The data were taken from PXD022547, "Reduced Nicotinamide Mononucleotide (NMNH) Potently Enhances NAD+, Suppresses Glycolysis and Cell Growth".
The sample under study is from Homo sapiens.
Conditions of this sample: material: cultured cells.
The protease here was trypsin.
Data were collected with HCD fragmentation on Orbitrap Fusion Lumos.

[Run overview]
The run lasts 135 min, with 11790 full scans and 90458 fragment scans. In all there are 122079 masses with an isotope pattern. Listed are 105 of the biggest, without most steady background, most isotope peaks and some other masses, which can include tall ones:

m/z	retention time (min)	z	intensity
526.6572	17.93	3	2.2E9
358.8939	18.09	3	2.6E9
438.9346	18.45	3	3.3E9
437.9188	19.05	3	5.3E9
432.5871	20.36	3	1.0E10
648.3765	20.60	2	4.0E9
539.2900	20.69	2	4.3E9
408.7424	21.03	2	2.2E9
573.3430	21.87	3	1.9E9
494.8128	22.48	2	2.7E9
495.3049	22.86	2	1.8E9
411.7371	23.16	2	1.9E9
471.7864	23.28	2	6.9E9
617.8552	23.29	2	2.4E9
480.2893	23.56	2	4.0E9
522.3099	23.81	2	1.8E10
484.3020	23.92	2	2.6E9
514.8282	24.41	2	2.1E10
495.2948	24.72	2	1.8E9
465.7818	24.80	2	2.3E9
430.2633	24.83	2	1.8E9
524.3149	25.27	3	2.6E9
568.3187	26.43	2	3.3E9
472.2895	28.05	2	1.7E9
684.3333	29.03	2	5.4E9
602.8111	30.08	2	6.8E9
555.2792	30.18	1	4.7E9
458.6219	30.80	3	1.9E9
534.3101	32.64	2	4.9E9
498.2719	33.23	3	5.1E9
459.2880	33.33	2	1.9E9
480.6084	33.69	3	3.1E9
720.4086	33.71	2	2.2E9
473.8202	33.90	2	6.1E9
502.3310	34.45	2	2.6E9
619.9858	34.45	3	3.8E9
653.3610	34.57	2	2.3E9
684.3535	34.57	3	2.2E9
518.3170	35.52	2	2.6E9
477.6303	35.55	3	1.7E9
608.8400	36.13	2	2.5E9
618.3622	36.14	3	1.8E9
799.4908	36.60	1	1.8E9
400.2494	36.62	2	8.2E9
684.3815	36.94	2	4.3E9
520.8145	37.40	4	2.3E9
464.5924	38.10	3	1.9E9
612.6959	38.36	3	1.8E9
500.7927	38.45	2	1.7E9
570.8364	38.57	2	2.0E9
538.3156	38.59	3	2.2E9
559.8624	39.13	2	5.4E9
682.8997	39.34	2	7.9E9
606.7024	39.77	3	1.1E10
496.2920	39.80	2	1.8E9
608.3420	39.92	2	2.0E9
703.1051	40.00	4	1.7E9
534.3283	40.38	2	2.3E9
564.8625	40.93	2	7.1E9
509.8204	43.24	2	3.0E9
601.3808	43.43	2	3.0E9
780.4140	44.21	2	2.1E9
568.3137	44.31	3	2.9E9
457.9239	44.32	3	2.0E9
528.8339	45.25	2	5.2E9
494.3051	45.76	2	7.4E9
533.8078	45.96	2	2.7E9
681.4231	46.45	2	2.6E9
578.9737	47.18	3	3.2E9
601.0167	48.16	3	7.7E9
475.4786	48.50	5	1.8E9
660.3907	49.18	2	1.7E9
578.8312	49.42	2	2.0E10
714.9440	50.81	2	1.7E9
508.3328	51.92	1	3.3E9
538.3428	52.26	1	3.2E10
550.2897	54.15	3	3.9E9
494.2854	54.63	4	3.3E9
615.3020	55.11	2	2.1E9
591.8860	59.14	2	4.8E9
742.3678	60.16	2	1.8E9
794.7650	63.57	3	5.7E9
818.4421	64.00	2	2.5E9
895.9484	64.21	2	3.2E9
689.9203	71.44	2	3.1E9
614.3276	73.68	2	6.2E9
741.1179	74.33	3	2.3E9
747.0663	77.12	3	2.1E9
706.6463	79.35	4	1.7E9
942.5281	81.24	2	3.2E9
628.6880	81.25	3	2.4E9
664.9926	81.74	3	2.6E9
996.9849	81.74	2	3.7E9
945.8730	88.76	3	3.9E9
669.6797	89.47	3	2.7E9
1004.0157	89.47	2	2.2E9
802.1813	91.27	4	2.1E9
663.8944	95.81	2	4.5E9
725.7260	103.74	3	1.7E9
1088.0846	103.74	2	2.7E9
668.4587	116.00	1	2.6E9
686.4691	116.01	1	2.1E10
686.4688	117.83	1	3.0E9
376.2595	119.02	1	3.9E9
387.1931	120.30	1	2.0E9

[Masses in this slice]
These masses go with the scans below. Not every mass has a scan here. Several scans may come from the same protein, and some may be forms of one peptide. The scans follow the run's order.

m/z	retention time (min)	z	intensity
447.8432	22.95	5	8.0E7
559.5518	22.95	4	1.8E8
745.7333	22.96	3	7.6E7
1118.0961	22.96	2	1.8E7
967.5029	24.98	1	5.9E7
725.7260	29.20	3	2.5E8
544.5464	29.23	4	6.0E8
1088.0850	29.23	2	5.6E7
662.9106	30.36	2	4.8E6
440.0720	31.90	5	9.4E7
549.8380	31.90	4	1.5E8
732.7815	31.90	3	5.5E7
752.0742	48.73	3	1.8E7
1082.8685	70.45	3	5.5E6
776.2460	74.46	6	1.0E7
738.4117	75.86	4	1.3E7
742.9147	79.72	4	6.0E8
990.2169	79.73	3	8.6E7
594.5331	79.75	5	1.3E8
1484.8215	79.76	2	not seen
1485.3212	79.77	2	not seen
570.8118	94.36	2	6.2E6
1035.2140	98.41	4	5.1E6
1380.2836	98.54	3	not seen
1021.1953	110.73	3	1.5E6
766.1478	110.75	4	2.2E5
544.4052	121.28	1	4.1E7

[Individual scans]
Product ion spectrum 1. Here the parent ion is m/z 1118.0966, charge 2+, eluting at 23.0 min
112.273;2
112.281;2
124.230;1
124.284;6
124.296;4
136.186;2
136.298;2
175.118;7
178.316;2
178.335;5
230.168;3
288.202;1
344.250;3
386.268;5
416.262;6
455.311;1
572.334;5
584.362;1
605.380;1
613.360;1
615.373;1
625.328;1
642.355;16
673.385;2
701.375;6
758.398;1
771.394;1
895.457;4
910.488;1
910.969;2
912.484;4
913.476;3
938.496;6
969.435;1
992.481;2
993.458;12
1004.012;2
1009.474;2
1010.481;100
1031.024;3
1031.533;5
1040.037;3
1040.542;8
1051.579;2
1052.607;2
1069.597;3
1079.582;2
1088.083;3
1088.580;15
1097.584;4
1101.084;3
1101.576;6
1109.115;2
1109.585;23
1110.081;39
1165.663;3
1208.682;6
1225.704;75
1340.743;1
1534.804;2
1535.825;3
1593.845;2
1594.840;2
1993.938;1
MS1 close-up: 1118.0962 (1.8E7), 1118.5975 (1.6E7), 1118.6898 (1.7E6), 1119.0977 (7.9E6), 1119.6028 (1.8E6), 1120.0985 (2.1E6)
What it could be:
- (tmt)-RGEEGHDPK(tmt)EPEQLR | 0.99
Peak annotations:
112.273;2 (none)
112.281;2 (none)
124.230;1 (none)
124.284;6 (none)
124.296;4 (none)
136.186;2 (none)
136.298;2 (none)
175.118;7 (y1)
178.316;2 (none)
178.335;5 (none)
230.168;3 (intact tag)
288.202;1 (y2)
344.250;3 (none)
386.268;5 (b1)
416.262;6 (y3)
455.311;1 (none)
572.334;5 (b3)
584.362;1 (int(PK(tmt)E))
605.380;1 (none)
613.360;1 (y8 2+)
615.373;1 (none)
625.328;1 (y5-NH3)
642.355;16 (y5)
673.385;2 (a4)
701.375;6 (b4)
758.398;1 (b5)
771.394;1 (y6)
895.457;4 (b6)
910.488;1 (none)
910.969;2 (none)
912.484;4 (none)
913.476;3 (none)
938.496;6 (none)
969.435;1 (none)
992.481;2 (b7-H2O)
993.458;12 (b7-NH3)
1004.012;2 (none)
1009.474;2 (none)
1010.481;100 (b7)
1031.024;3 (b14 2+)
1031.533;5 (b14 2+ isotope)
1040.037;3 (none)
1040.542;8 (none)
1051.579;2 (none)
1052.607;2 (none)
1069.597;3 (none)
1079.582;2 (none)
1088.083;3 (none)
1088.580;15 (none)
1097.584;4 (none)
1101.084;3 (none)
1101.576;6 (none)
1109.115;2 (none)
1109.585;23 (prec-NH3 2+)
1110.081;39 (prec-NH3 2+ isotope)
1165.663;3 (none)
1208.682;6 (y8-NH3)
1225.704;75 (y8)
1340.743;1 (y9)
1534.804;2 (y11)
1535.825;3 (none)
1593.845;2 (b10)
1594.840;2 (b10 isotope)
1993.938;1 (none)

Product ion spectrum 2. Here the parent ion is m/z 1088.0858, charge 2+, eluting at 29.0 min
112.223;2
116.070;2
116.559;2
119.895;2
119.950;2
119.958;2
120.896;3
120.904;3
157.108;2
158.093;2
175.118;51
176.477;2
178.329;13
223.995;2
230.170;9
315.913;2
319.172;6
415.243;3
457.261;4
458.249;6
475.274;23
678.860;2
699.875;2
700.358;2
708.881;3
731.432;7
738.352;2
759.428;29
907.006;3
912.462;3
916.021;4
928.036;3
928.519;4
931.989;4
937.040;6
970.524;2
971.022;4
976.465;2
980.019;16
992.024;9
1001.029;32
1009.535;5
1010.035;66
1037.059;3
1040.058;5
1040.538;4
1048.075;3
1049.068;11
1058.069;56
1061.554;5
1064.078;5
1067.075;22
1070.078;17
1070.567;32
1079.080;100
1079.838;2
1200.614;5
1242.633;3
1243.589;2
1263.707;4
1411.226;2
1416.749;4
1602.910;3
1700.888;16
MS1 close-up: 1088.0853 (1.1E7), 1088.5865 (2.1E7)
What it could be:
- (ac)-MEVK(tmt)PPPGRPQPDSGRR | 0.90
Peak annotations:
112.223;2 (none)
116.070;2 (none)
116.559;2 (none)
119.895;2 (none)
119.950;2 (none)
119.958;2 (none)
120.896;3 (none)
120.904;3 (none)
157.108;2 (y1-H2O)
158.093;2 (y1-NH3)
175.118;51 (y1)
176.477;2 (none)
178.329;13 (none)
223.995;2 (none)
230.170;9 (intact tag)
315.913;2 (none)
319.172;6 (none)
415.243;3 (none)
457.261;4 (y4-H2O)
458.249;6 (y4-NH3)
475.274;23 (y4)
678.860;2 (none)
699.875;2 (y13-H2O 2+)
700.358;2 (y13-NH3 2+)
708.881;3 (y13 2+)
731.432;7 (a4)
738.352;2 (none)
759.428;29 (b4)
907.006;3 (none)
912.462;3 (y8)
916.021;4 (none)
928.036;3 (y15-H2O 2+)
928.519;4 (y15-NH3 2+)
931.989;4 (none)
937.040;6 (y15 2+)
970.524;2 (none)
971.022;4 (none)
976.465;2 (none)
980.019;16 (none)
992.024;9 (b16-H2O 2+)
1001.029;32 (b16 2+)
1009.535;5 (none)
1010.035;66 (none)
1037.059;3 (none)
1040.058;5 (none)
1040.538;4 (none)
1048.075;3 (none)
1049.068;11 (none)
1058.069;56 (none)
1061.554;5 (none)
1064.078;5 (none)
1067.075;22 (none)
1070.078;17 (none)
1070.567;32 (none)
1079.080;100 (prec-H2O 2+)
1079.838;2 (none)
1200.614;5 (none)
1242.633;3 (none)
1243.589;2 (none)
1263.707;4 (b9)
1411.226;2 (none)
1416.749;4 (y13)
1602.910;3 (none)
1700.888;16 (b13)

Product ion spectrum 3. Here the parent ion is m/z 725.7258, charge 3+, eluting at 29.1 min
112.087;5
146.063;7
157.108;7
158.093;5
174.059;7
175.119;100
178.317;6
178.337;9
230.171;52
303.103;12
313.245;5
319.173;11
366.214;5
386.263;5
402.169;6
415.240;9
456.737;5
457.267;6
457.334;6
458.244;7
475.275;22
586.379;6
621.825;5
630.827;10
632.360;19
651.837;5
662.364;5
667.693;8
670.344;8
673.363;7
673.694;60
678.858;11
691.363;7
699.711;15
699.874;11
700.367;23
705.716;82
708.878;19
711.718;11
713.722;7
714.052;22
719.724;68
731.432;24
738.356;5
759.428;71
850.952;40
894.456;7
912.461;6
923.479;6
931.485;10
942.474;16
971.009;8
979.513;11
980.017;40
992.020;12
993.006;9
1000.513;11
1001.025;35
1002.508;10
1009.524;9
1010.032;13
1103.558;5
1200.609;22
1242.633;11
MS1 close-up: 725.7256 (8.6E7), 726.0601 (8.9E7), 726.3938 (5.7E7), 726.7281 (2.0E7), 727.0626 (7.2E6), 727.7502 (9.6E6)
Same neutral mass as scan 2, at another charge and at about the same time. Recurring here: that scan's b4, b16 2+, y1, y4, y8 and y13 2+.
What it could be:
- (ac)-MEVK(tmt)PPPGRPQPDSGRR | 0.99
Peak annotations:
112.087;5 (Imm-R-NH3)
146.063;7 (a1)
157.108;7 (y1-H2O)
158.093;5 (y1-NH3)
174.059;7 (b1)
175.119;100 (y1)
178.317;6 (none)
178.337;9 (none)
230.171;52 (intact tag)
303.103;12 (b2)
313.245;5 (none)
319.173;11 (none)
366.214;5 (none)
386.263;5 (none)
402.169;6 (b3)
415.240;9 (none)
456.737;5 (y8 2+)
457.267;6 (y4-H2O)
457.334;6 (int(VK(tmt)))
458.244;7 (y4-NH3)
475.275;22 (y4)
586.379;6 (int(EVK(tmt)))
621.825;5 (none)
630.827;10 (none)
632.360;19 (b9 2+)
651.837;5 (y12-NH3 2+)
662.364;5 (none)
667.693;8 (none)
670.344;8 (none)
673.363;7 (none)
673.694;60 (none)
678.858;11 (none)
691.363;7 (none)
699.711;15 (none)
699.874;11 (y13-H2O 2+)
700.367;23 (y13-NH3 2+)
705.716;82 (none)
708.878;19 (y13 2+)
711.718;11 (none)
713.722;7 (none)
714.052;22 (none)
719.724;68 (prec-H2O 3+)
731.432;24 (a4)
738.356;5 (none)
759.428;71 (b4)
850.952;40 (b13 2+)
894.456;7 (b14 2+)
912.461;6 (y8)
923.479;6 (none)
931.485;10 (none)
942.474;16 (none)
971.009;8 (none)
979.513;11 (none)
980.017;40 (none)
992.020;12 (b16-H2O 2+)
993.006;9 (none)
1000.513;11 (none)
1001.025;35 (b16 2+)
1002.508;10 (none)
1009.524;9 (none)
1010.032;13 (none)
1103.558;5 (none)
1200.609;22 (none)
1242.633;11 (none)

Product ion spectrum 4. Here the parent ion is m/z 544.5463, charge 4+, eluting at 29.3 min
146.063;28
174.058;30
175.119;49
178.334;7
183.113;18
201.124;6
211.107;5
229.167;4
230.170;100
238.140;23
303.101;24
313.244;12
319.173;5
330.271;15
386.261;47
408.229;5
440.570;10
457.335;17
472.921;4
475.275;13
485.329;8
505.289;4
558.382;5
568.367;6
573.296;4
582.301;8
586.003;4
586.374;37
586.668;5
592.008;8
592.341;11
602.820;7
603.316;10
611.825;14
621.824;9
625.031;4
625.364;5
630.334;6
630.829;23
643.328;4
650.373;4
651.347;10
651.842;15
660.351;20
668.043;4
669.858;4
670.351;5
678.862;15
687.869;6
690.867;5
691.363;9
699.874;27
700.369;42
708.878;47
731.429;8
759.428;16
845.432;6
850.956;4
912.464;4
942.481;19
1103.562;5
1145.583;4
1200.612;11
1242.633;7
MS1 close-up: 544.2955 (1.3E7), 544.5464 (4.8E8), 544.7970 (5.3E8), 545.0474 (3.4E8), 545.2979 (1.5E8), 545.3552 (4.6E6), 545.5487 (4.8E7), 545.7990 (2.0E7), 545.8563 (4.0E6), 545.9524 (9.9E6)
Same neutral mass as scan 3, at another charge and at about the same time. The peaks in common include that scan's b1, b2, b4, b13 2+, y1, y4, y8 and y13 2+.
What it could be:
- (ac)-MEVK(tmt)PPPGRPQPDSGRR | 0.99
Peak annotations:
146.063;28 (a1)
174.058;30 (b1)
175.119;49 (y1)
178.334;7 (none)
183.113;18 (none)
201.124;6 (none)
211.107;5 (none)
229.167;4 (none)
230.170;100 (intact tag)
238.140;23 (y4 2+)
303.101;24 (b2)
313.244;12 (none)
319.173;5 (none)
330.271;15 (none)
386.261;47 (none)
408.229;5 (none)
440.570;10 (y12 3+)
457.335;17 (int(VK(tmt)))
472.921;4 (y13 3+)
475.275;13 (y4)
485.329;8 (none)
505.289;4 (int(PPPGR))
558.382;5 (none)
568.367;6 (int(EVK(tmt)-H2O))
573.296;4 (none)
582.301;8 (none)
586.003;4 (none)
586.374;37 (int(EVK(tmt)))
586.668;5 (none)
592.008;8 (y14 3+)
592.341;11 (y14 3+ isotope)
602.820;7 (y11-H2O 2+)
603.316;10 (y11-NH3 2+)
611.825;14 (y11 2+)
621.824;9 (none)
625.031;4 (y15 3+)
625.364;5 (y15 3+ isotope)
630.334;6 (none)
630.829;23 (none)
643.328;4 (none)
650.373;4 (none)
651.347;10 (y12-H2O 2+)
651.842;15 (y12-NH3 2+)
660.351;20 (y12 2+)
668.043;4 (y16 3+)
669.858;4 (none)
670.351;5 (none)
678.862;15 (none)
687.869;6 (none)
690.867;5 (none)
691.363;9 (none)
699.874;27 (y13-H2O 2+)
700.369;42 (y13-NH3 2+)
708.878;47 (y13 2+)
731.429;8 (a4)
759.428;16 (b4)
845.432;6 (none)
850.956;4 (b13 2+)
912.464;4 (y8)
942.481;19 (none)
1103.562;5 (none)
1145.583;4 (none)
1200.612;11 (none)
1242.633;7 (none)

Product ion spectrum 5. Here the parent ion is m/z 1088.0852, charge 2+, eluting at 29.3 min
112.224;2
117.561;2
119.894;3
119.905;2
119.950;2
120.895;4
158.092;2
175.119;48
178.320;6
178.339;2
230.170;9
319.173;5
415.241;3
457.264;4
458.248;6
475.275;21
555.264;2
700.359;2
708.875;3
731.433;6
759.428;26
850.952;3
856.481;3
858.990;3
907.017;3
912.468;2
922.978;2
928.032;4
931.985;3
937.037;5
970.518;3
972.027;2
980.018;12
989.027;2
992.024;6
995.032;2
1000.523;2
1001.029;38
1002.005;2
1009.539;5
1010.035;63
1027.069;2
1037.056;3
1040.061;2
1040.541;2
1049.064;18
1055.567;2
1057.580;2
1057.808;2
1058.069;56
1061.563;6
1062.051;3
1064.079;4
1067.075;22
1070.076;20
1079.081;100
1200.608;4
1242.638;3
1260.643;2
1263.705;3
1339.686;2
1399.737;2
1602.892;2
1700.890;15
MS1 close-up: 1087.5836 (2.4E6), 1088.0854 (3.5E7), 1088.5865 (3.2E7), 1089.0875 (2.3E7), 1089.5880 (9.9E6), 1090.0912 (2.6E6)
The same neutral mass as scan 4, in a different charge state and at about the same time. The peaks in common include that scan's b4, b13 2+, y1, y4, y8 and y13 2+.
What it could be:
- (ac)-MEVK(tmt)PPPGRPQPDSGRR | 0.90
Peak annotations:
112.224;2 (none)
117.561;2 (none)
119.894;3 (none)
119.905;2 (none)
119.950;2 (none)
120.895;4 (none)
158.092;2 (y1-NH3)
175.119;48 (y1)
178.320;6 (none)
178.339;2 (none)
230.170;9 (intact tag)
319.173;5 (none)
415.241;3 (none)
457.264;4 (y4-H2O)
458.248;6 (y4-NH3)
475.275;21 (y4)
555.264;2 (none)
700.359;2 (y13-NH3 2+)
708.875;3 (y13 2+)
731.433;6 (a4)
759.428;26 (b4)
850.952;3 (b13 2+)
856.481;3 (b5)
858.990;3 (none)
907.017;3 (none)
912.468;2 (y8)
922.978;2 (b15 2+)
928.032;4 (y15-H2O 2+)
931.985;3 (none)
937.037;5 (y15 2+)
970.518;3 (none)
972.027;2 (none)
980.018;12 (none)
989.027;2 (none)
992.024;6 (b16-H2O 2+)
995.032;2 (none)
1000.523;2 (none)
1001.029;38 (b16 2+)
1002.005;2 (none)
1009.539;5 (none)
1010.035;63 (none)
1027.069;2 (none)
1037.056;3 (none)
1040.061;2 (none)
1040.541;2 (none)
1049.064;18 (none)
1055.567;2 (none)
1057.580;2 (none)
1057.808;2 (none)
1058.069;56 (none)
1061.563;6 (none)
1062.051;3 (none)
1064.079;4 (none)
1067.075;22 (none)
1070.076;20 (none)
1079.081;100 (prec-H2O 2+)
1200.608;4 (none)
1242.638;3 (none)
1260.643;2 (none)
1263.705;3 (b9)
1339.686;2 (none)
1399.737;2 (none)
1602.892;2 (none)
1700.890;15 (b13)

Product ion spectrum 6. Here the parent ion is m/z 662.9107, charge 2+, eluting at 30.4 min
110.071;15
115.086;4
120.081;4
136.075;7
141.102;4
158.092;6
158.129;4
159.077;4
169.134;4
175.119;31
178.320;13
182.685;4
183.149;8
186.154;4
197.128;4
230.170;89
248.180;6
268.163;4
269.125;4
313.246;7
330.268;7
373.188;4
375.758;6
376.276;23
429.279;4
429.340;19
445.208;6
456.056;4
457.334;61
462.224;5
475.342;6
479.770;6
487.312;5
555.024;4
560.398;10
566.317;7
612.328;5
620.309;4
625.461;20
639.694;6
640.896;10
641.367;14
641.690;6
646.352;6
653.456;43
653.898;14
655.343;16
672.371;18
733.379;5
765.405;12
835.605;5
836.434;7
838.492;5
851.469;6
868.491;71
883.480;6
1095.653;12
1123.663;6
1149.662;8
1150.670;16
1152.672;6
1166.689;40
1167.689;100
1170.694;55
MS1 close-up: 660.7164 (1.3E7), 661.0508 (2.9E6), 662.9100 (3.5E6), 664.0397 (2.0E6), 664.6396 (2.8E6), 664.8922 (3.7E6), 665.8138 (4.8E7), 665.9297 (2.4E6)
What it could be:
- K(tmt)VPVPIGTER | 0.55
- (tmt)-KVPVPIGTER | 0.20
The fragments leave the site open.
Peak annotations (best match):
110.071;15 (none)
115.086;4 (none)
120.081;4 (none)
136.075;7 (none)
141.102;4 (none)
158.092;6 (y1-NH3)
158.129;4 (none)
159.077;4 (none)
169.134;4 (none)
175.119;31 (y1)
178.320;13 (none)
182.685;4 (none)
183.149;8 (none)
186.154;4 (none)
197.128;4 (none)
230.170;89 (intact tag)
248.180;6 (none)
268.163;4 (none)
269.125;4 (none)
313.246;7 (none)
330.268;7 (a1)
373.188;4 (none)
375.758;6 (b5 2+)
376.276;23 (none)
429.279;4 (none)
429.340;19 (a2)
445.208;6 (y4-NH3)
456.056;4 (none)
457.334;61 (b2)
462.224;5 (none)
475.342;6 (none)
479.770;6 (none)
487.312;5 (none)
555.024;4 (none)
560.398;10 (none)
566.317;7 (none)
612.328;5 (none)
620.309;4 (none)
625.461;20 (a4)
639.694;6 (none)
640.896;10 (none)
641.367;14 (none)
641.690;6 (none)
646.352;6 (none)
653.456;43 (b4)
653.898;14 (none)
655.343;16 (y6-NH3)
672.371;18 (y6)
733.379;5 (none)
765.405;12 (none)
835.605;5 (none)
836.434;7 (none)
838.492;5 (none)
851.469;6 (y8-NH3)
868.491;71 (y8)
883.480;6 (none)
1095.653;12 (none)
1123.663;6 (none)
1149.662;8 (none)
1150.670;16 (none)
1152.672;6 (none)
1166.689;40 (none)
1167.689;100 (none)
1170.694;55 (none)

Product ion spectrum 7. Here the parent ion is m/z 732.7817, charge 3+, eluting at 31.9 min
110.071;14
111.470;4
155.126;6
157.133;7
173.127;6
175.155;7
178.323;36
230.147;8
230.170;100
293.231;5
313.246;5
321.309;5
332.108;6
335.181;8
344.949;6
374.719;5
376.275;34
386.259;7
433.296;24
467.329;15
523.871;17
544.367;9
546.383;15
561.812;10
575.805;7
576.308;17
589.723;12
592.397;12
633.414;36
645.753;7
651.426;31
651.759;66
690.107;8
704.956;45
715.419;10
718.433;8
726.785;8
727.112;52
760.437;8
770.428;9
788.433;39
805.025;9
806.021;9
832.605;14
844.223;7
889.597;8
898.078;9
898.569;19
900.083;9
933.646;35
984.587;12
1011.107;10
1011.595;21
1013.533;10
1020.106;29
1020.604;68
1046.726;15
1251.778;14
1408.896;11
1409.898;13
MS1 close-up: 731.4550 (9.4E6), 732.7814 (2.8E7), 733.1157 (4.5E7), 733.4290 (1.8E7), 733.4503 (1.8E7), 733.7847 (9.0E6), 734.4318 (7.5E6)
What it could be:
- EDSVK(tmt)PGAHLTVK(tmt)K(tmt) | 0.99
Peak annotations:
110.071;14 (Imm-H)
111.470;4 (none)
155.126;6 (none)
157.133;7 (none)
173.127;6 (none)
175.155;7 (none)
178.323;36 (none)
230.147;8 (none)
230.170;100 (intact tag)
293.231;5 (none)
313.246;5 (none)
321.309;5 (none)
332.108;6 (b3)
335.181;8 (none)
344.949;6 (none)
374.719;5 (none)
376.275;34 (y1)
386.259;7 (none)
433.296;24 (none)
467.329;15 (y4 2+)
523.871;17 (y5 2+)
544.367;9 (int(SVK(tmt)))
546.383;15 (none)
561.812;10 (none)
575.805;7 (b9 2+)
576.308;17 (none)
589.723;12 (none)
592.397;12 (y6 2+)
633.414;36 (none)
645.753;7 (none)
651.426;31 (y12 3+)
651.759;66 (y12 3+ isotope)
690.107;8 (none)
704.956;45 (y9 2+)
715.419;10 (none)
718.433;8 (none)
726.785;8 (prec-H2O 3+)
727.112;52 (prec-NH3 3+)
760.437;8 (a5)
770.428;9 (b5-H2O)
788.433;39 (b5)
805.025;9 (none)
806.021;9 (none)
832.605;14 (y3)
844.223;7 (none)
889.597;8 (none)
898.078;9 (none)
898.569;19 (none)
900.083;9 (none)
933.646;35 (y4)
984.587;12 (none)
1011.107;10 (none)
1011.595;21 (none)
1013.533;10 (b8)
1020.106;29 (none)
1020.604;68 (none)
1046.726;15 (y5)
1251.778;14 (none)
1408.896;11 (y9)
1409.898;13 (y9 isotope)

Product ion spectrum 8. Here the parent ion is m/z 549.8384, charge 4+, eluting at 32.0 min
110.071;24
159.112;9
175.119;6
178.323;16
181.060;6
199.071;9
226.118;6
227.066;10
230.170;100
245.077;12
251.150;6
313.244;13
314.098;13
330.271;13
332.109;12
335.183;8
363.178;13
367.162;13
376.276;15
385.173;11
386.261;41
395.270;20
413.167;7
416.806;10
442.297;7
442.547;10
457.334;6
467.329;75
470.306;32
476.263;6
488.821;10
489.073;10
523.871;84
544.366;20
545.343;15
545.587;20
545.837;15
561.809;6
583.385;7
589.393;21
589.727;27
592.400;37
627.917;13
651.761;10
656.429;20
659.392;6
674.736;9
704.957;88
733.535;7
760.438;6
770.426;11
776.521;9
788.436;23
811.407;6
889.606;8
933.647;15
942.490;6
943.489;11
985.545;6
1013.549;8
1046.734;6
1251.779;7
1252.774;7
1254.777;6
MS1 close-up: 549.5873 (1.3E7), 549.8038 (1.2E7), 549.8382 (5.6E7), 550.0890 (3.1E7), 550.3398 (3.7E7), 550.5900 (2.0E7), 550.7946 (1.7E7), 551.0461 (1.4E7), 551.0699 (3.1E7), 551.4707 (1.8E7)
The same neutral mass as scan 7, at another charge and at about the same time. Shared peaks include scan 7's b8, y1, y4, y4 2+, y5, y5 2+, y6 2+ and y9 2+.
What it could be:
- EDSVK(tmt)PGAHLTVK(tmt)K(tmt) | 0.99
Peak annotations:
110.071;24 (Imm-H)
159.112;9 (none)
175.119;6 (none)
178.323;16 (none)
181.060;6 (none)
199.071;9 (none)
226.118;6 (int(PGA))
227.066;10 (b2-H2O)
230.170;100 (intact tag)
245.077;12 (b2)
251.150;6 (int(HL))
313.244;13 (none)
314.098;13 (b3-H2O)
330.271;13 (none)
332.109;12 (b3)
335.183;8 (none)
363.178;13 (int(PGAH))
367.162;13 (none)
376.276;15 (y1)
385.173;11 (none)
386.261;41 (none)
395.270;20 (y6 3+)
413.167;7 (b4-H2O)
416.806;10 (y3 2+)
442.297;7 (none)
442.547;10 (none)
457.334;6 (int(VK(tmt)))
467.329;75 (y4 2+)
470.306;32 (y9 3+)
476.263;6 (int(PGAHL))
488.821;10 (y12 4+)
489.073;10 (y12 4+ isotope)
523.871;84 (y5 2+)
544.366;20 (int(SVK(tmt)))
545.343;15 (none)
545.587;20 (prec-NH3 4+)
545.837;15 (prec-NH3 4+ isotope)
561.809;6 (none)
583.385;7 (none)
589.393;21 (y10 3+)
589.727;27 (y10 3+ isotope)
592.400;37 (y6 2+)
627.917;13 (y7 2+)
651.761;10 (none)
656.429;20 (y8 2+)
659.392;6 (int(DSVK(tmt)))
674.736;9 (none)
704.957;88 (y9 2+)
733.535;7 (y2)
760.438;6 (a5)
770.426;11 (b5-H2O)
776.521;9 (none)
788.436;23 (b5)
811.407;6 (none)
889.606;8 (none)
933.647;15 (y4)
942.490;6 (none)
943.489;11 (none)
985.545;6 (none)
1013.549;8 (b8)
1046.734;6 (y5)
1251.779;7 (none)
1252.774;7 (none)
1254.777;6 (none)

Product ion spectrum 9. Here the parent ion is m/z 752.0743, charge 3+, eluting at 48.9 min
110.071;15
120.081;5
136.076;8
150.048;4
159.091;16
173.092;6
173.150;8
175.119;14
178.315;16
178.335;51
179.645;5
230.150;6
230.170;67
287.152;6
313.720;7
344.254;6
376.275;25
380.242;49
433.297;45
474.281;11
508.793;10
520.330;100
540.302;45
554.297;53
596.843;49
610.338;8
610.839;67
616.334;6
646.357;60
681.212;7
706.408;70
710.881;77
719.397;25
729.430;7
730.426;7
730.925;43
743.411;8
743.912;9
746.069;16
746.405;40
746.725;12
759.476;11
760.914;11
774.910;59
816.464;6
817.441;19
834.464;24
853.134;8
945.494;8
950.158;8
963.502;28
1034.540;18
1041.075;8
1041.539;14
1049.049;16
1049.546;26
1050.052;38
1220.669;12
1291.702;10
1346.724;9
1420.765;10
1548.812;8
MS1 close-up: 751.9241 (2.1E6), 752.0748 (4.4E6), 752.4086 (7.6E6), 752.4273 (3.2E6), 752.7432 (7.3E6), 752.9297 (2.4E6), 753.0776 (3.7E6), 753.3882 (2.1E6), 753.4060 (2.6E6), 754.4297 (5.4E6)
What it could be:
- (tmt)-GK(tmt)DTSC(cam)LAEQWSGK(tmt) | 0.99
Peak annotations:
110.071;15 (none)
120.081;5 (none)
136.076;8 (none)
150.048;4 (none)
159.091;16 (Imm-W)
173.092;6 (none)
173.150;8 (none)
175.119;14 (none)
178.315;16 (none)
178.335;51 (none)
179.645;5 (none)
230.150;6 (none)
230.170;67 (intact tag)
287.152;6 (none)
313.720;7 (b2-H2O 2+)
344.254;6 (none)
376.275;25 (y1)
380.242;49 (b3 2+)
433.297;45 (y2)
474.281;11 (b5 2+)
508.793;10 (none)
520.330;100 (y3)
540.302;45 (none)
554.297;53 (b6 2+)
596.843;49 (none)
610.338;8 (none)
610.839;67 (b7 2+)
616.334;6 (none)
646.357;60 (b8 2+)
681.212;7 (none)
706.408;70 (y4)
710.881;77 (b9 2+)
719.397;25 (none)
729.430;7 (none)
730.426;7 (none)
730.925;43 (none)
743.411;8 (none)
743.912;9 (none)
746.069;16 (prec-H2O 3+)
746.405;40 (prec-NH3 3+)
746.725;12 (none)
759.476;11 (b3)
760.914;11 (none)
774.910;59 (b10 2+)
816.464;6 (y5-H2O)
817.441;19 (y5-NH3)
834.464;24 (y5)
853.134;8 (none)
945.494;8 (y6-H2O)
950.158;8 (none)
963.502;28 (y6)
1034.540;18 (y7)
1041.075;8 (none)
1041.539;14 (none)
1049.049;16 (none)
1049.546;26 (none)
1050.052;38 (none)
1220.669;12 (b7)
1291.702;10 (b8)
1346.724;9 (none)
1420.765;10 (none)
1548.812;8 (b10)

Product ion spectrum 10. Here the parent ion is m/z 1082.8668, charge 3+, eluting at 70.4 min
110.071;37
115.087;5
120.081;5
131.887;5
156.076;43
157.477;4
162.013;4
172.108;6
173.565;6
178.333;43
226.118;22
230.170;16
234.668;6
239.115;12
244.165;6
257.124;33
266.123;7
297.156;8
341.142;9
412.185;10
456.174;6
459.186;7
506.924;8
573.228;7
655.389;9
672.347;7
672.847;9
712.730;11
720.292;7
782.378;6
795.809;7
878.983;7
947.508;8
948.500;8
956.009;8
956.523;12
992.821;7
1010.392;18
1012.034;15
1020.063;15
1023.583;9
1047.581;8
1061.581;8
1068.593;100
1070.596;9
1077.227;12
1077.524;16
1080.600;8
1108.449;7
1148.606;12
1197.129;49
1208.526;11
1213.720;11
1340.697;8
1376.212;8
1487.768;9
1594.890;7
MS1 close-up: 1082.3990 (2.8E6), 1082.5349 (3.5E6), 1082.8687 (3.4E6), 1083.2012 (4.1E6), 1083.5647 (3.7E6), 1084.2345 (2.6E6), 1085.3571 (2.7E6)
What it could be: none found

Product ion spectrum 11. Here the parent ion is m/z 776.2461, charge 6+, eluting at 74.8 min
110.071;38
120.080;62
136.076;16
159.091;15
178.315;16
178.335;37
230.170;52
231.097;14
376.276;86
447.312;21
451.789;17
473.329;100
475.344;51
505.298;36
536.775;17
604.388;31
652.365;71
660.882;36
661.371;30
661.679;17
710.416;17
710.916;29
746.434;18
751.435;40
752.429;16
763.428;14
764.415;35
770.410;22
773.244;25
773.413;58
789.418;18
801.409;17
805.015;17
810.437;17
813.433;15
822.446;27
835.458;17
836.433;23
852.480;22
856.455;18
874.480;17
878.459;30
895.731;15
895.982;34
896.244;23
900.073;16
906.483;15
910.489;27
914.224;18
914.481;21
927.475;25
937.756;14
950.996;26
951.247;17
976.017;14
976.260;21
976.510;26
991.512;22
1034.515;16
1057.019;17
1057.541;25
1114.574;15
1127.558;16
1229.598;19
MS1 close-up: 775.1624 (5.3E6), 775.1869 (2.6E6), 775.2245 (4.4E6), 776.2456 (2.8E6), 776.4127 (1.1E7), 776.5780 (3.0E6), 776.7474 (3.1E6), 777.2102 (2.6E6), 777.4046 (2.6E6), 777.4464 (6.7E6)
What it could be:
- (tmt)-GFAFVTFDDHDTVDK(tmt)IVVQK(tmt)YHTIN(deam)GHNC(cam)EVK(tmt) as its M+1 isotope | 0.85
Peak annotations:
110.071;38 (Imm-H)
120.080;62 (Imm-F)
136.076;16 (Imm-Y)
159.091;15 (none)
178.315;16 (none)
178.335;37 (none)
230.170;52 (intact tag)
231.097;14 (none)
376.276;86 (y1)
447.312;21 (none)
451.789;17 (none)
473.329;100 (none)
475.344;51 (y2)
505.298;36 (b3)
536.775;17 (y7 2+)
604.388;31 (y3)
652.365;71 (b4)
660.882;36 (none)
661.371;30 (none)
661.679;17 (none)
710.416;17 (none)
710.916;29 (none)
746.434;18 (none)
751.435;40 (b5)
752.429;16 (none)
763.428;14 (none)
764.415;35 (y4)
770.410;22 (none)
773.244;25 (prec-NH3 6+)
773.413;58 (prec-NH3 6+ isotope)
789.418;18 (b17 3+)
801.409;17 (none)
805.015;17 (none)
810.437;17 (none)
813.433;15 (none)
822.446;27 (b18 3+)
835.458;17 (none)
836.433;23 (none)
852.480;22 (b6)
856.455;18 (none)
874.480;17 (none)
878.459;30 (y5)
895.731;15 (none)
895.982;34 (none)
896.244;23 (none)
900.073;16 (none)
906.483;15 (none)
910.489;27 (none)
914.224;18 (none)
914.481;21 (none)
927.475;25 (none)
937.756;14 (none)
950.996;26 (none)
951.247;17 (none)
976.017;14 (none)
976.260;21 (none)
976.510;26 (none)
991.512;22 (none)
1034.515;16 (none)
1057.019;17 (none)
1057.541;25 (none)
1114.574;15 (b8)
1127.558;16 (none)
1229.598;19 (b9)

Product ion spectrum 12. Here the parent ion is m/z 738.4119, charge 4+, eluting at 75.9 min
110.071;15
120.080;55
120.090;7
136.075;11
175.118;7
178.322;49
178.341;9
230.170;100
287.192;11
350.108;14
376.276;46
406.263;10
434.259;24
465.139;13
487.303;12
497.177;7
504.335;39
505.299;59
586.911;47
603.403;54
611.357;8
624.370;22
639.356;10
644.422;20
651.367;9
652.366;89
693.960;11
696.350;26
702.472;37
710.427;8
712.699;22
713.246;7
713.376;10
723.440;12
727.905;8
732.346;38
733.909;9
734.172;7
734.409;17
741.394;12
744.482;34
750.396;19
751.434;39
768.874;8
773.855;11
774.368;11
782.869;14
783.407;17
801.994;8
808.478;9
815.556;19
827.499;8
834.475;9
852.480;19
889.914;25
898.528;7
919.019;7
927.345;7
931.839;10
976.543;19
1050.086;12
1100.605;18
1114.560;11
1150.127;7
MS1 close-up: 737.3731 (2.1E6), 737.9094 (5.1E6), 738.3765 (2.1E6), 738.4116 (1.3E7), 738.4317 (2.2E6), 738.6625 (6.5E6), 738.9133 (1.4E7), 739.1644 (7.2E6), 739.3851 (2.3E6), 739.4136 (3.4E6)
What it could be:
- (tmt)-GFAFVTFDD(-h2o)HDTVDK(tmt)IVVQK(tmt) | 0.50
- (tmt)-GFAFVTFD(-h2o)DHDTVDK(tmt)IVVQK(tmt) | 0.30
- (tmt)-GFAFVTFDDHD(-h2o)TVDK(tmt)IVVQK(tmt) | 0.10
The fragments leave the site open.
Peak annotations (best match):
110.071;15 (Imm-H)
120.080;55 (Imm-F)
120.090;7 (none)
136.075;11 (none)
175.118;7 (none)
178.322;49 (none)
178.341;9 (none)
230.170;100 (intact tag)
287.192;11 (b1)
350.108;14 (int(DD(-h2o)H))
376.276;46 (y1)
406.263;10 (a2)
434.259;24 (b2)
465.139;13 (int(DD(-h2o)HD))
487.303;12 (y2-NH3)
497.177;7 (int(FDD(-h2o)H))
504.335;39 (y2)
505.299;59 (b3)
586.911;47 (y6 2+)
603.403;54 (y3)
611.357;8 (none)
624.370;22 (a4)
639.356;10 (none)
644.422;20 (y7 2+)
651.367;9 (y13 3+)
652.366;89 (b4)
693.960;11 (y8 2+)
696.350;26 (none)
702.472;37 (y4)
710.427;8 (none)
712.699;22 (b15 3+)
713.246;7 (none)
713.376;10 (none)
723.440;12 (a5)
727.905;8 (none)
732.346;38 (b11 2+)
733.909;9 (prec-H2O 4+)
734.172;7 (none)
734.409;17 (none)
741.394;12 (none)
744.482;34 (y9 2+)
750.396;19 (b16 3+)
751.434;39 (b5)
768.874;8 (none)
773.855;11 (b12-H2O 2+)
774.368;11 (none)
782.869;14 (b12 2+)
783.407;17 (b17 3+)
801.994;8 (y10 2+)
808.478;9 (none)
815.556;19 (y5)
827.499;8 (none)
834.475;9 (b6-H2O)
852.480;19 (b6)
889.914;25 (b14 2+)
898.528;7 (none)
919.019;7 (none)
927.345;7 (none)
931.839;10 (none)
976.543;19 (y13 2+)
1050.086;12 (y14 2+)
1100.605;18 (y15 2+)
1114.560;11 (none)
1150.127;7 (y16 2+)

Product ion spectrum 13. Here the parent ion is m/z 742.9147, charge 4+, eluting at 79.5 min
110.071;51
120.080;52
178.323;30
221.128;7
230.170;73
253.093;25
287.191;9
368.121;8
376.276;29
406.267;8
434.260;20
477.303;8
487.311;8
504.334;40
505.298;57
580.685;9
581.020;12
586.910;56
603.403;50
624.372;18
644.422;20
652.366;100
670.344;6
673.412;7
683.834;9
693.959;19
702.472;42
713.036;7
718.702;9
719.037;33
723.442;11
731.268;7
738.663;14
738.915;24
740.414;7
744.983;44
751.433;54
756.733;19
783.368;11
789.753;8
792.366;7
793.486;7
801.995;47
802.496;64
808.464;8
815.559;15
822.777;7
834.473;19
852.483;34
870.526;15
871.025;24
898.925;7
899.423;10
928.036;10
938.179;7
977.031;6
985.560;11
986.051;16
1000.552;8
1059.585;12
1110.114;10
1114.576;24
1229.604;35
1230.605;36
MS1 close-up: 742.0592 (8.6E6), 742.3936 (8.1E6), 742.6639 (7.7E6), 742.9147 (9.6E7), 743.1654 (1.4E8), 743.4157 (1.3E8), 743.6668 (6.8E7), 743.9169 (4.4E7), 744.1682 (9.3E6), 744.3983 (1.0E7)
What it could be:
- (tmt)-GFAFVTFDDHDTVDK(tmt)IVVQK(tmt) | 0.99
Peak annotations:
110.071;51 (Imm-H)
120.080;52 (Imm-F)
178.323;30 (none)
221.128;7 (none)
230.170;73 (intact tag)
253.093;25 (int(DH))
287.191;9 (b1)
368.121;8 (int(DDH))
376.276;29 (y1)
406.267;8 (a2)
434.260;20 (b2)
477.303;8 (a3)
487.311;8 (y2-NH3)
504.334;40 (y2)
505.298;57 (b3)
580.685;9 (y11 3+)
581.020;12 (y11 3+ isotope)
586.910;56 (y6 2+)
603.403;50 (y3)
624.372;18 (a4)
644.422;20 (y7 2+)
652.366;100 (b4)
670.344;6 (none)
673.412;7 (int(TVDK(tmt)))
683.834;9 (b10 2+)
693.959;19 (y8 2+)
702.472;42 (y4)
713.036;7 (none)
718.702;9 (b15 3+)
719.037;33 (none)
723.442;11 (a5)
731.268;7 (none)
738.663;14 (prec-NH3 4+)
738.915;24 (prec-NH3 4+ isotope)
740.414;7 (none)
744.983;44 (none)
751.433;54 (b5)
756.733;19 (none)
783.368;11 (none)
789.753;8 (none)
792.366;7 (none)
793.486;7 (y10-NH3 2+)
801.995;47 (y10 2+)
802.496;64 (y10 2+ isotope)
808.464;8 (none)
815.559;15 (y5)
822.777;7 (none)
834.473;19 (b6-H2O)
852.483;34 (b6)
870.526;15 (y11 2+)
871.025;24 (y11 2+ isotope)
898.925;7 (b14 2+)
899.423;10 (b14 2+ isotope)
928.036;10 (y12 2+)
938.179;7 (none)
977.031;6 (y13-NH3 2+)
985.560;11 (y13 2+)
986.051;16 (none)
1000.552;8 (none)
1059.585;12 (none)
1110.114;10 (none)
1114.576;24 (b8)
1229.604;35 (b9)
1230.605;36 (b9 isotope)

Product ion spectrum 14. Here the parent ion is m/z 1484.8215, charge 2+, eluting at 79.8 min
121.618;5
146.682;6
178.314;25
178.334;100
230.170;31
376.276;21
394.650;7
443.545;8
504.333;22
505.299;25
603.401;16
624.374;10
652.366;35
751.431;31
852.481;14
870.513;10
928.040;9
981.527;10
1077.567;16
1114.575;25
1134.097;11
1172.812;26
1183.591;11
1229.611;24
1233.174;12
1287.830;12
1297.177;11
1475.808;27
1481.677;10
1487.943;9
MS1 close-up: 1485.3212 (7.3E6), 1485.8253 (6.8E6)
Same neutral mass as scan 13, at another charge and at about the same time. The peaks in common include that scan's b6, b8, b9, y1, y2, y3, y11 2+ and y12 2+.
What it could be:
- (tmt)-GFAFVTFDDHDTVDK(tmt)IVVQK(tmt) | 0.99
Peak annotations:
121.618;5 (none)
146.682;6 (none)
178.314;25 (none)
178.334;100 (none)
230.170;31 (intact tag)
376.276;21 (y1)
394.650;7 (none)
443.545;8 (none)
504.333;22 (y2)
505.299;25 (b3)
603.401;16 (y3)
624.374;10 (a4)
652.366;35 (b4)
751.431;31 (b5)
852.481;14 (b6)
870.513;10 (y11 2+)
928.040;9 (y12 2+)
981.527;10 (b7-H2O)
1077.567;16 (b15 2+)
1114.575;25 (b8)
1134.097;11 (b16 2+)
1172.812;26 (y6)
1183.591;11 (none)
1229.611;24 (b9)
1233.174;12 (b18 2+)
1287.830;12 (y7)
1297.177;11 (b19 2+)
1475.808;27 (prec-H2O 2+)
1481.677;10 (b11)
1487.943;9 (y9)

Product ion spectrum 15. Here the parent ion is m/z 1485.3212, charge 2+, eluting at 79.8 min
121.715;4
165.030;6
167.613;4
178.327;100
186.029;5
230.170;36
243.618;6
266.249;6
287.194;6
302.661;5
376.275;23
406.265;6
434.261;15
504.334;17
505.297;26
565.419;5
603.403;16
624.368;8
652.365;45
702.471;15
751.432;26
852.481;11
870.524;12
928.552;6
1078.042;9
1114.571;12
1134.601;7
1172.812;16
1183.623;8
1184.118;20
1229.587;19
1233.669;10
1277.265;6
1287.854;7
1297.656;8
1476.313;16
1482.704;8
What it could be:
- (tmt)-GFAFVTFDDHDTVDK(tmt)IVVQK(tmt) as its M+1 isotope | 0.99
Peak annotations:
121.715;4 (none)
165.030;6 (none)
167.613;4 (none)
178.327;100 (none)
186.029;5 (none)
230.170;36 (intact tag)
243.618;6 (none)
266.249;6 (none)
287.194;6 (b1)
302.661;5 (none)
376.275;23 (y1)
406.265;6 (a2)
434.261;15 (b2)
504.334;17 (y2)
505.297;26 (b3)
565.419;5 (none)
603.403;16 (y3)
624.368;8 (a4)
652.365;45 (b4)
702.471;15 (y4)
751.432;26 (b5)
852.481;11 (b6)
870.524;12 (y11 2+)
928.552;6 (none)
1078.042;9 (none)
1114.571;12 (b8)
1134.601;7 (none)
1172.812;16 (y6)
1183.623;8 (b17 2+)
1184.118;20 (b17 2+ isotope)
1229.587;19 (none)
1233.669;10 (none)
1277.265;6 (none)
1287.854;7 (none)
1297.656;8 (none)
1476.313;16 (prec-NH3 2+)
1482.704;8 (none)

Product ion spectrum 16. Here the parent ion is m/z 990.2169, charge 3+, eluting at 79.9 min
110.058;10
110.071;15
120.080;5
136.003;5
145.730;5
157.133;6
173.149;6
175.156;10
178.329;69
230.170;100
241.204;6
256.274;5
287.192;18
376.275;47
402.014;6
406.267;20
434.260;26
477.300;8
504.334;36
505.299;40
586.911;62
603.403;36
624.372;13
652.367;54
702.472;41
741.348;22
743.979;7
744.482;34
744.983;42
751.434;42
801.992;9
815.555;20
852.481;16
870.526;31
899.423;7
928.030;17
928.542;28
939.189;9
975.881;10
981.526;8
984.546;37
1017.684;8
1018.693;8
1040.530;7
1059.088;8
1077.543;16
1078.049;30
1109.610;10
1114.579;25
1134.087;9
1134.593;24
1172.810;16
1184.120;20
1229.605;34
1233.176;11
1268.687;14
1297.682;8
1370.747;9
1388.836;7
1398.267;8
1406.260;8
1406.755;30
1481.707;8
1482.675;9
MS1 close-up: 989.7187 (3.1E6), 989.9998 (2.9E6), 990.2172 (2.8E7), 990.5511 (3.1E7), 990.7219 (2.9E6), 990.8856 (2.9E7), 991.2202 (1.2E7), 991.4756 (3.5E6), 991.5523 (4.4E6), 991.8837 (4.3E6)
The same neutral mass as scan 14, in a different charge state and at about the same time. Recurring here: that scan's b15 2+, b16 2+, y1, y2, y3, y6, y11 2+ and y12 2+.
What it could be:
- (tmt)-GFAFVTFDDHDTVDK(tmt)IVVQK(tmt) | 0.99
Peak annotations:
110.058;10 (none)
110.071;15 (Imm-H)
120.080;5 (Imm-F)
136.003;5 (none)
145.730;5 (none)
157.133;6 (none)
173.149;6 (none)
175.156;10 (none)
178.329;69 (none)
230.170;100 (intact tag)
241.204;6 (none)
256.274;5 (none)
287.192;18 (b1)
376.275;47 (y1)
402.014;6 (none)
406.267;20 (a2)
434.260;26 (b2)
477.300;8 (a3)
504.334;36 (y2)
505.299;40 (b3)
586.911;62 (y6 2+)
603.403;36 (y3)
624.372;13 (a4)
652.367;54 (b4)
702.472;41 (y4)
741.348;22 (b11 2+)
743.979;7 (none)
744.482;34 (y9 2+)
744.983;42 (y9 2+ isotope)
751.434;42 (b5)
801.992;9 (y10 2+)
815.555;20 (y5)
852.481;16 (b6)
870.526;31 (y11 2+)
899.423;7 (none)
928.030;17 (y12 2+)
928.542;28 (none)
939.189;9 (none)
975.881;10 (none)
981.526;8 (none)
984.546;37 (prec-NH3 3+)
1017.684;8 (none)
1018.693;8 (none)
1040.530;7 (none)
1059.088;8 (y14 2+)
1077.543;16 (b15 2+)
1078.049;30 (b15 2+ isotope)
1109.610;10 (y15 2+)
1114.579;25 (b8)
1134.087;9 (b16 2+)
1134.593;24 (b16 2+ isotope)
1172.810;16 (y6)
1184.120;20 (none)
1229.605;34 (b9)
1233.176;11 (none)
1268.687;14 (none)
1297.682;8 (none)
1370.747;9 (none)
1388.836;7 (none)
1398.267;8 (none)
1406.260;8 (none)
1406.755;30 (none)
1481.707;8 (none)
1482.675;9 (none)

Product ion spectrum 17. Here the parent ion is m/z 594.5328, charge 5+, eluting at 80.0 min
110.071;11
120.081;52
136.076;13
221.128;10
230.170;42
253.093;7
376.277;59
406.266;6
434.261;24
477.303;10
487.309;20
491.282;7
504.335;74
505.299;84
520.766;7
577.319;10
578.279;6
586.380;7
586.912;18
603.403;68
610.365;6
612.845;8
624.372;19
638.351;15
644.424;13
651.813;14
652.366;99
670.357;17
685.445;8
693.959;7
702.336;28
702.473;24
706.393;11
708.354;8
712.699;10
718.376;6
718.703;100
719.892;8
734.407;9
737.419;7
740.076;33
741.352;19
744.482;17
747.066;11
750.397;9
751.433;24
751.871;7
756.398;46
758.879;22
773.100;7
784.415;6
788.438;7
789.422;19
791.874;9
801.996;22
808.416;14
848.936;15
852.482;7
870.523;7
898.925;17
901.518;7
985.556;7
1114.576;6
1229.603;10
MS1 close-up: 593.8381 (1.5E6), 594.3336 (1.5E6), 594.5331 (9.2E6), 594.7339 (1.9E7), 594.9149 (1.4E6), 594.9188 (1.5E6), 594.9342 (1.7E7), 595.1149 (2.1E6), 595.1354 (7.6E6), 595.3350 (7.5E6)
Same neutral mass as scan 14, at another charge and at about the same time. Recurring here: scan 14's b5, b6, b8, b9, y1, y2, y3 and y11 2+.
What it could be:
- (tmt)-GFAFVTFDDHDTVDK(tmt)IVVQK(tmt) | 0.99
Peak annotations:
110.071;11 (Imm-H)
120.081;52 (Imm-F)
136.076;13 (none)
221.128;10 (none)
230.170;42 (intact tag)
253.093;7 (int(DH))
376.277;59 (y1)
406.266;6 (a2)
434.261;24 (b2)
477.303;10 (a3)
487.309;20 (y2-NH3)
491.282;7 (none)
504.335;74 (y2)
505.299;84 (b3)
520.766;7 (none)
577.319;10 (none)
578.279;6 (none)
586.380;7 (y3-NH3)
586.912;18 (y6 2+)
603.403;68 (y3)
610.365;6 (none)
612.845;8 (none)
624.372;19 (a4)
638.351;15 (none)
644.424;13 (y7 2+)
651.813;14 (none)
652.366;99 (b4)
670.357;17 (none)
685.445;8 (y4-NH3)
693.959;7 (y8 2+)
702.336;28 (none)
702.473;24 (y4)
706.393;11 (y14 3+)
708.354;8 (none)
712.699;10 (none)
718.376;6 (none)
718.703;100 (b15 3+)
719.892;8 (none)
734.407;9 (none)
737.419;7 (none)
740.076;33 (y15 3+)
741.352;19 (b11 2+)
744.482;17 (y9 2+)
747.066;11 (none)
750.397;9 (none)
751.433;24 (b5)
751.871;7 (none)
756.398;46 (b16 3+)
758.879;22 (none)
773.100;7 (y16 3+)
784.415;6 (none)
788.438;7 (none)
789.422;19 (b17 3+)
791.874;9 (b12 2+)
801.996;22 (y10 2+)
808.416;14 (none)
848.936;15 (none)
852.482;7 (b6)
870.523;7 (y11 2+)
898.925;17 (b14 2+)
901.518;7 (none)
985.556;7 (y13 2+)
1114.576;6 (b8)
1229.603;10 (b9)

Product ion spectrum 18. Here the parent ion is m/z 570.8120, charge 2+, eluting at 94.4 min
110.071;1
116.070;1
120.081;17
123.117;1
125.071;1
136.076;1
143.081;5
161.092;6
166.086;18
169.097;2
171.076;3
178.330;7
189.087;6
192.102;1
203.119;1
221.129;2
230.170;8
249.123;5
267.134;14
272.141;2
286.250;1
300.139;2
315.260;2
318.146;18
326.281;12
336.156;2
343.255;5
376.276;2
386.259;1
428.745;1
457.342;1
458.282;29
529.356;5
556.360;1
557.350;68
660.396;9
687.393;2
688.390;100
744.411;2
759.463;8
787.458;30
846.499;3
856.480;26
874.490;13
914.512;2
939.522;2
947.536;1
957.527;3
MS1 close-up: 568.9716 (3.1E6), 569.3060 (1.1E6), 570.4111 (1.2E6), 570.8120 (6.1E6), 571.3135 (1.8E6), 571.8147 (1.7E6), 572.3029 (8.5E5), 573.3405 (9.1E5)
What it could be:
- (tmt)-SLLEMATF | 0.90
Peak annotations:
110.071;1 (none)
116.070;1 (none)
120.081;17 (Imm-F)
123.117;1 (none)
125.071;1 (none)
136.076;1 (none)
143.081;5 (none)
161.092;6 (none)
166.086;18 (y1)
169.097;2 (none)
171.076;3 (none)
178.330;7 (none)
189.087;6 (none)
192.102;1 (none)
203.119;1 (none)
221.129;2 (none)
230.170;8 (intact tag)
249.123;5 (y2-H2O)
267.134;14 (y2)
272.141;2 (none)
286.250;1 (none)
300.139;2 (none)
315.260;2 (none)
318.146;18 (none)
326.281;12 (none)
336.156;2 (none)
343.255;5 (none)
376.276;2 (none)
386.259;1 (none)
428.745;1 (none)
457.342;1 (none)
458.282;29 (none)
529.356;5 (none)
556.360;1 (none)
557.350;68 (none)
660.396;9 (none)
687.393;2 (none)
688.390;100 (none)
744.411;2 (none)
759.463;8 (none)
787.458;30 (none)
846.499;3 (a6)
856.480;26 (b6-H2O)
874.490;13 (b6)
914.512;2 (none)
939.522;2 (none)
947.536;1 (none)
957.527;3 (b7-H2O)

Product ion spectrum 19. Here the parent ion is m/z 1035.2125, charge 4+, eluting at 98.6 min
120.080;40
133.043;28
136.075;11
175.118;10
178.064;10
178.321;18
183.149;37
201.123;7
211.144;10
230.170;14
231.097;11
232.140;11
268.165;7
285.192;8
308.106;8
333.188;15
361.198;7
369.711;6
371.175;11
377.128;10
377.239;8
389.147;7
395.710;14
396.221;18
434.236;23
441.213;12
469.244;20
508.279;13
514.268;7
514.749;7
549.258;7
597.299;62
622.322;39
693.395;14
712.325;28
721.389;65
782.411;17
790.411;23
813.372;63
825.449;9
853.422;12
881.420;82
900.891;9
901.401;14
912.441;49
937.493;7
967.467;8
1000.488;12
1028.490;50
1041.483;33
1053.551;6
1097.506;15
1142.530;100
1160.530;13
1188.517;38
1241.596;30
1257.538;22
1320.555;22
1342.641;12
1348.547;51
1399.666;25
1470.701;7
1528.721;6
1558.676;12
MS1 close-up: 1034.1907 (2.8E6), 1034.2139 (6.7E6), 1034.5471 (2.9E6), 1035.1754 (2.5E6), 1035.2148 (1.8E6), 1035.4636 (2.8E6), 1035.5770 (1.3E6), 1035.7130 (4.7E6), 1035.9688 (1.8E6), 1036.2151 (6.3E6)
What it could be:
- (tmt)-FMNVC(cam)FC(cam)C(cam)PIGQGYGLTESC(cam)GAGTVTEVTDYTTGR | 0.99
Peak annotations:
120.080;40 (Imm-F)
133.043;28 (Imm-C(cam))
136.075;11 (Imm-Y)
175.118;10 (y1)
178.064;10 (none)
178.321;18 (none)
183.149;37 (int(PI-CO))
201.123;7 (int(TV))
211.144;10 (int(PI))
230.170;14 (intact tag)
231.097;11 (int(TE))
232.140;11 (y2)
268.165;7 (int(PIG))
285.192;8 (none)
308.106;8 (int(C(cam)F))
333.188;15 (y3)
361.198;7 (none)
369.711;6 (none)
371.175;11 (int(C(cam)PI))
377.128;10 (none)
377.239;8 (b1)
389.147;7 (none)
395.710;14 (none)
396.221;18 (int(PIGQ))
434.236;23 (y4)
441.213;12 (none)
469.244;20 (none)
508.279;13 (b2)
514.268;7 (none)
514.749;7 (none)
549.258;7 (none)
597.299;62 (y5)
622.322;39 (b3)
693.395;14 (a4)
712.325;28 (y6)
721.389;65 (b4)
782.411;17 (none)
790.411;23 (none)
813.372;63 (y7)
825.449;9 (none)
853.422;12 (a5)
881.420;82 (b5)
900.891;9 (none)
901.401;14 (none)
912.441;49 (y8)
937.493;7 (none)
967.467;8 (none)
1000.488;12 (a6)
1028.490;50 (b6)
1041.483;33 (y9)
1053.551;6 (none)
1097.506;15 (none)
1142.530;100 (y10)
1160.530;13 (y22-H2O 2+)
1188.517;38 (b7)
1241.596;30 (y11)
1257.538;22 (none)
1320.555;22 (a8)
1342.641;12 (y12)
1348.547;51 (b8)
1399.666;25 (y13)
1470.701;7 (y14)
1528.721;6 (none)
1558.676;12 (b10)

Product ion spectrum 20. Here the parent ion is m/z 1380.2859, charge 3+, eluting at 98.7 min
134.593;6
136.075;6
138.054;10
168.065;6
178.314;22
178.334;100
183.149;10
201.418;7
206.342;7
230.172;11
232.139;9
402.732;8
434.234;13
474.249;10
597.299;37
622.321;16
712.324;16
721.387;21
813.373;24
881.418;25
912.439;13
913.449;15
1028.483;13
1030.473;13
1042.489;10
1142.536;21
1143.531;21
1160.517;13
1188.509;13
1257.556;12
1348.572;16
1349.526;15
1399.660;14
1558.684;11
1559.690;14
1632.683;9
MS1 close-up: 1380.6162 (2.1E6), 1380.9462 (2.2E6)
What it could be:
- (tmt)-FMNVC(cam)FC(cam)C(cam)PIGQGYGLTESC(cam)GAGTVTEVTDYTTGR as its M+1 isotope | 0.90
Peak annotations:
134.593;6 (none)
136.075;6 (Imm-Y)
138.054;10 (none)
168.065;6 (none)
178.314;22 (none)
178.334;100 (none)
183.149;10 (none)
201.418;7 (none)
206.342;7 (none)
230.172;11 (none)
232.139;9 (y2)
402.732;8 (none)
434.234;13 (y4)
474.249;10 (none)
597.299;37 (y5)
622.321;16 (b3)
712.324;16 (y6)
721.387;21 (b4)
813.373;24 (y7)
881.418;25 (b5)
912.439;13 (y8)
913.449;15 (y8 isotope)
1028.483;13 (b6)
1030.473;13 (none)
1042.489;10 (none)
1142.536;21 (y10)
1143.531;21 (y10 isotope)
1160.517;13 (y22-H2O 2+)
1188.509;13 (b7)
1257.556;12 (none)
1348.572;16 (none)
1349.526;15 (none)
1399.660;14 (y13)
1558.684;11 (b10)
1559.690;14 (b10 isotope)
1632.683;9 (none)

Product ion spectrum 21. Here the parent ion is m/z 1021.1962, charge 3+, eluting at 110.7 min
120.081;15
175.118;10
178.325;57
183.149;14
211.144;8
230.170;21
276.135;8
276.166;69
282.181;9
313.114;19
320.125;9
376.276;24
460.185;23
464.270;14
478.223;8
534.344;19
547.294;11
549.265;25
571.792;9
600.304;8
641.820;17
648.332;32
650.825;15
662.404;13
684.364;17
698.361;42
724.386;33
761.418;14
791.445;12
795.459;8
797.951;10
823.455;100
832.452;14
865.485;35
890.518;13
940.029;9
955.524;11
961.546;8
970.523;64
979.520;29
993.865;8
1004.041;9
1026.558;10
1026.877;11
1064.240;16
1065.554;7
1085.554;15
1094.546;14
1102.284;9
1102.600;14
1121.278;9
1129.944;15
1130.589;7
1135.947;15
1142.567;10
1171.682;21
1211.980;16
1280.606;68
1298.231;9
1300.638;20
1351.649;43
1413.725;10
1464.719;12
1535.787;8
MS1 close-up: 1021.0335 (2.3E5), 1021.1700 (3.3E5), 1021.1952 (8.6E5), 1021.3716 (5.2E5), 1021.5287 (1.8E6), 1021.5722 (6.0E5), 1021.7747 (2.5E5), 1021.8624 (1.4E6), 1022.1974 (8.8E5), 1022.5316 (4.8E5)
What it could be:
- (tmt)-FSPYVFN(deam)GGTILAIAGEDFAIVASDTR | 0.99
Peak annotations:
120.081;15 (Imm-F)
175.118;10 (y1)
178.325;57 (none)
183.149;14 (none)
211.144;8 (none)
230.170;21 (intact tag)
276.135;8 (none)
276.166;69 (y2)
282.181;9 (none)
313.114;19 (none)
320.125;9 (int(FN(deam)G))
376.276;24 (none)
460.185;23 (none)
464.270;14 (b2)
478.223;8 (y4)
534.344;19 (none)
547.294;11 (none)
549.265;25 (y5)
571.792;9 (none)
600.304;8 (none)
641.820;17 (none)
648.332;32 (y6)
650.825;15 (none)
662.404;13 (none)
684.364;17 (none)
698.361;42 (none)
724.386;33 (b4)
761.418;14 (y7)
791.445;12 (none)
795.459;8 (a5)
797.951;10 (none)
823.455;100 (b5)
832.452;14 (y8)
865.485;35 (none)
890.518;13 (none)
940.029;9 (none)
955.524;11 (none)
961.546;8 (none)
970.523;64 (b6)
979.520;29 (y9)
993.865;8 (none)
1004.041;9 (none)
1026.558;10 (none)
1026.877;11 (none)
1064.240;16 (none)
1065.554;7 (none)
1085.554;15 (b7)
1094.546;14 (y10)
1102.284;9 (none)
1102.600;14 (none)
1121.278;9 (none)
1129.944;15 (none)
1130.589;7 (none)
1135.947;15 (none)
1142.567;10 (b8)
1171.682;21 (none)
1211.980;16 (none)
1280.606;68 (y12)
1298.231;9 (none)
1300.638;20 (b10)
1351.649;43 (y13)
1413.725;10 (b11)
1464.719;12 (y14)
1535.787;8 (y15)

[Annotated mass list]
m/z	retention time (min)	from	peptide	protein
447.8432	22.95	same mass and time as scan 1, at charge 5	(tmt)-RGEEGHDPK(tmt)EPEQLR	HNRNPA3
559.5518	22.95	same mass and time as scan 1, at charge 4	(tmt)-RGEEGHDPK(tmt)EPEQLR	HNRNPA3
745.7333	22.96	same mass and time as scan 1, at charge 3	(tmt)-RGEEGHDPK(tmt)EPEQLR	HNRNPA3
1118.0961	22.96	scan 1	(tmt)-RGEEGHDPK(tmt)EPEQLR	HNRNPA3
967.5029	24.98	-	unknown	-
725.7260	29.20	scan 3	(ac)-MEVK(tmt)PPPGRPQPDSGRR	HNRNPA3
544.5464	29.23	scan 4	(ac)-MEVK(tmt)PPPGRPQPDSGRR	HNRNPA3
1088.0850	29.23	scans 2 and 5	(ac)-MEVK(tmt)PPPGRPQPDSGRR	HNRNPA3
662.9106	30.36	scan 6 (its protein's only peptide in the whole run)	K(tmt)VPVPIGTER (uncertain)	ANKRD17, if the peptide is right (rests on one peptide)
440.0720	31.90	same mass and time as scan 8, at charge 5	EDSVK(tmt)PGAHLTVK(tmt)K(tmt)	HNRNPA3
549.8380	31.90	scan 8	EDSVK(tmt)PGAHLTVK(tmt)K(tmt)	HNRNPA3
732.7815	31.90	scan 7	EDSVK(tmt)PGAHLTVK(tmt)K(tmt)	HNRNPA3
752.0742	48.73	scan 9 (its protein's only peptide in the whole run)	(tmt)-GK(tmt)DTSC(cam)LAEQWSGK(tmt)	CNPY3 (rests on one peptide)
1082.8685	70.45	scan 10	unknown	-
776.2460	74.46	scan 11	(tmt)-GFAFVTFDDHDTVDK(tmt)IVVQK(tmt)YHTIN(deam)GHNC(cam)EVK(tmt) as its M+1 isotope	HNRNPA3
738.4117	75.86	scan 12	(tmt)-GFAFVTFDD(-h2o)HDTVDK(tmt)IVVQK(tmt) (site uncertain)	HNRNPA3
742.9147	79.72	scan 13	(tmt)-GFAFVTFDDHDTVDK(tmt)IVVQK(tmt)	HNRNPA3
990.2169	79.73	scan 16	(tmt)-GFAFVTFDDHDTVDK(tmt)IVVQK(tmt)	HNRNPA3
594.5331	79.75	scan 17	(tmt)-GFAFVTFDDHDTVDK(tmt)IVVQK(tmt)	HNRNPA3
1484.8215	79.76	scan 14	(tmt)-GFAFVTFDDHDTVDK(tmt)IVVQK(tmt)	HNRNPA3
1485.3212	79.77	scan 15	(tmt)-GFAFVTFDDHDTVDK(tmt)IVVQK(tmt) as its M+1 isotope	HNRNPA3
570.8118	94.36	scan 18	(tmt)-SLLEMATF	NEDD9
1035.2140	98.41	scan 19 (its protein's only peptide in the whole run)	(tmt)-FMNVC(cam)FC(cam)C(cam)PIGQGYGLTESC(cam)GAGTVTEVTDYTTGR	ACSL4 (rests on one peptide)
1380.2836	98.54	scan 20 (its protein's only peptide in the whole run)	(tmt)-FMNVC(cam)FC(cam)C(cam)PIGQGYGLTESC(cam)GAGTVTEVTDYTTGR as its M+1 isotope	ACSL4 (rests on one peptide)
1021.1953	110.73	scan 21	(tmt)-FSPYVFN(deam)GGTILAIAGEDFAIVASDTR	PSMB1
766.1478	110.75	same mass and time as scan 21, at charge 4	(tmt)-FSPYVFN(deam)GGTILAIAGEDFAIVASDTR	PSMB1
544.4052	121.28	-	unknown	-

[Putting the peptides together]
- Scans 1, 2, 3, 4, 5, 7, 8, 11, 12, 13, 14, 15, 16 and 17: 5 peptides of Heterogeneous nuclear ribonucleoprotein A3 (HNRNPA3, P51991). These scans cover residues 1-17, 21-35, 114-127 and 168-199 of its 378 residues.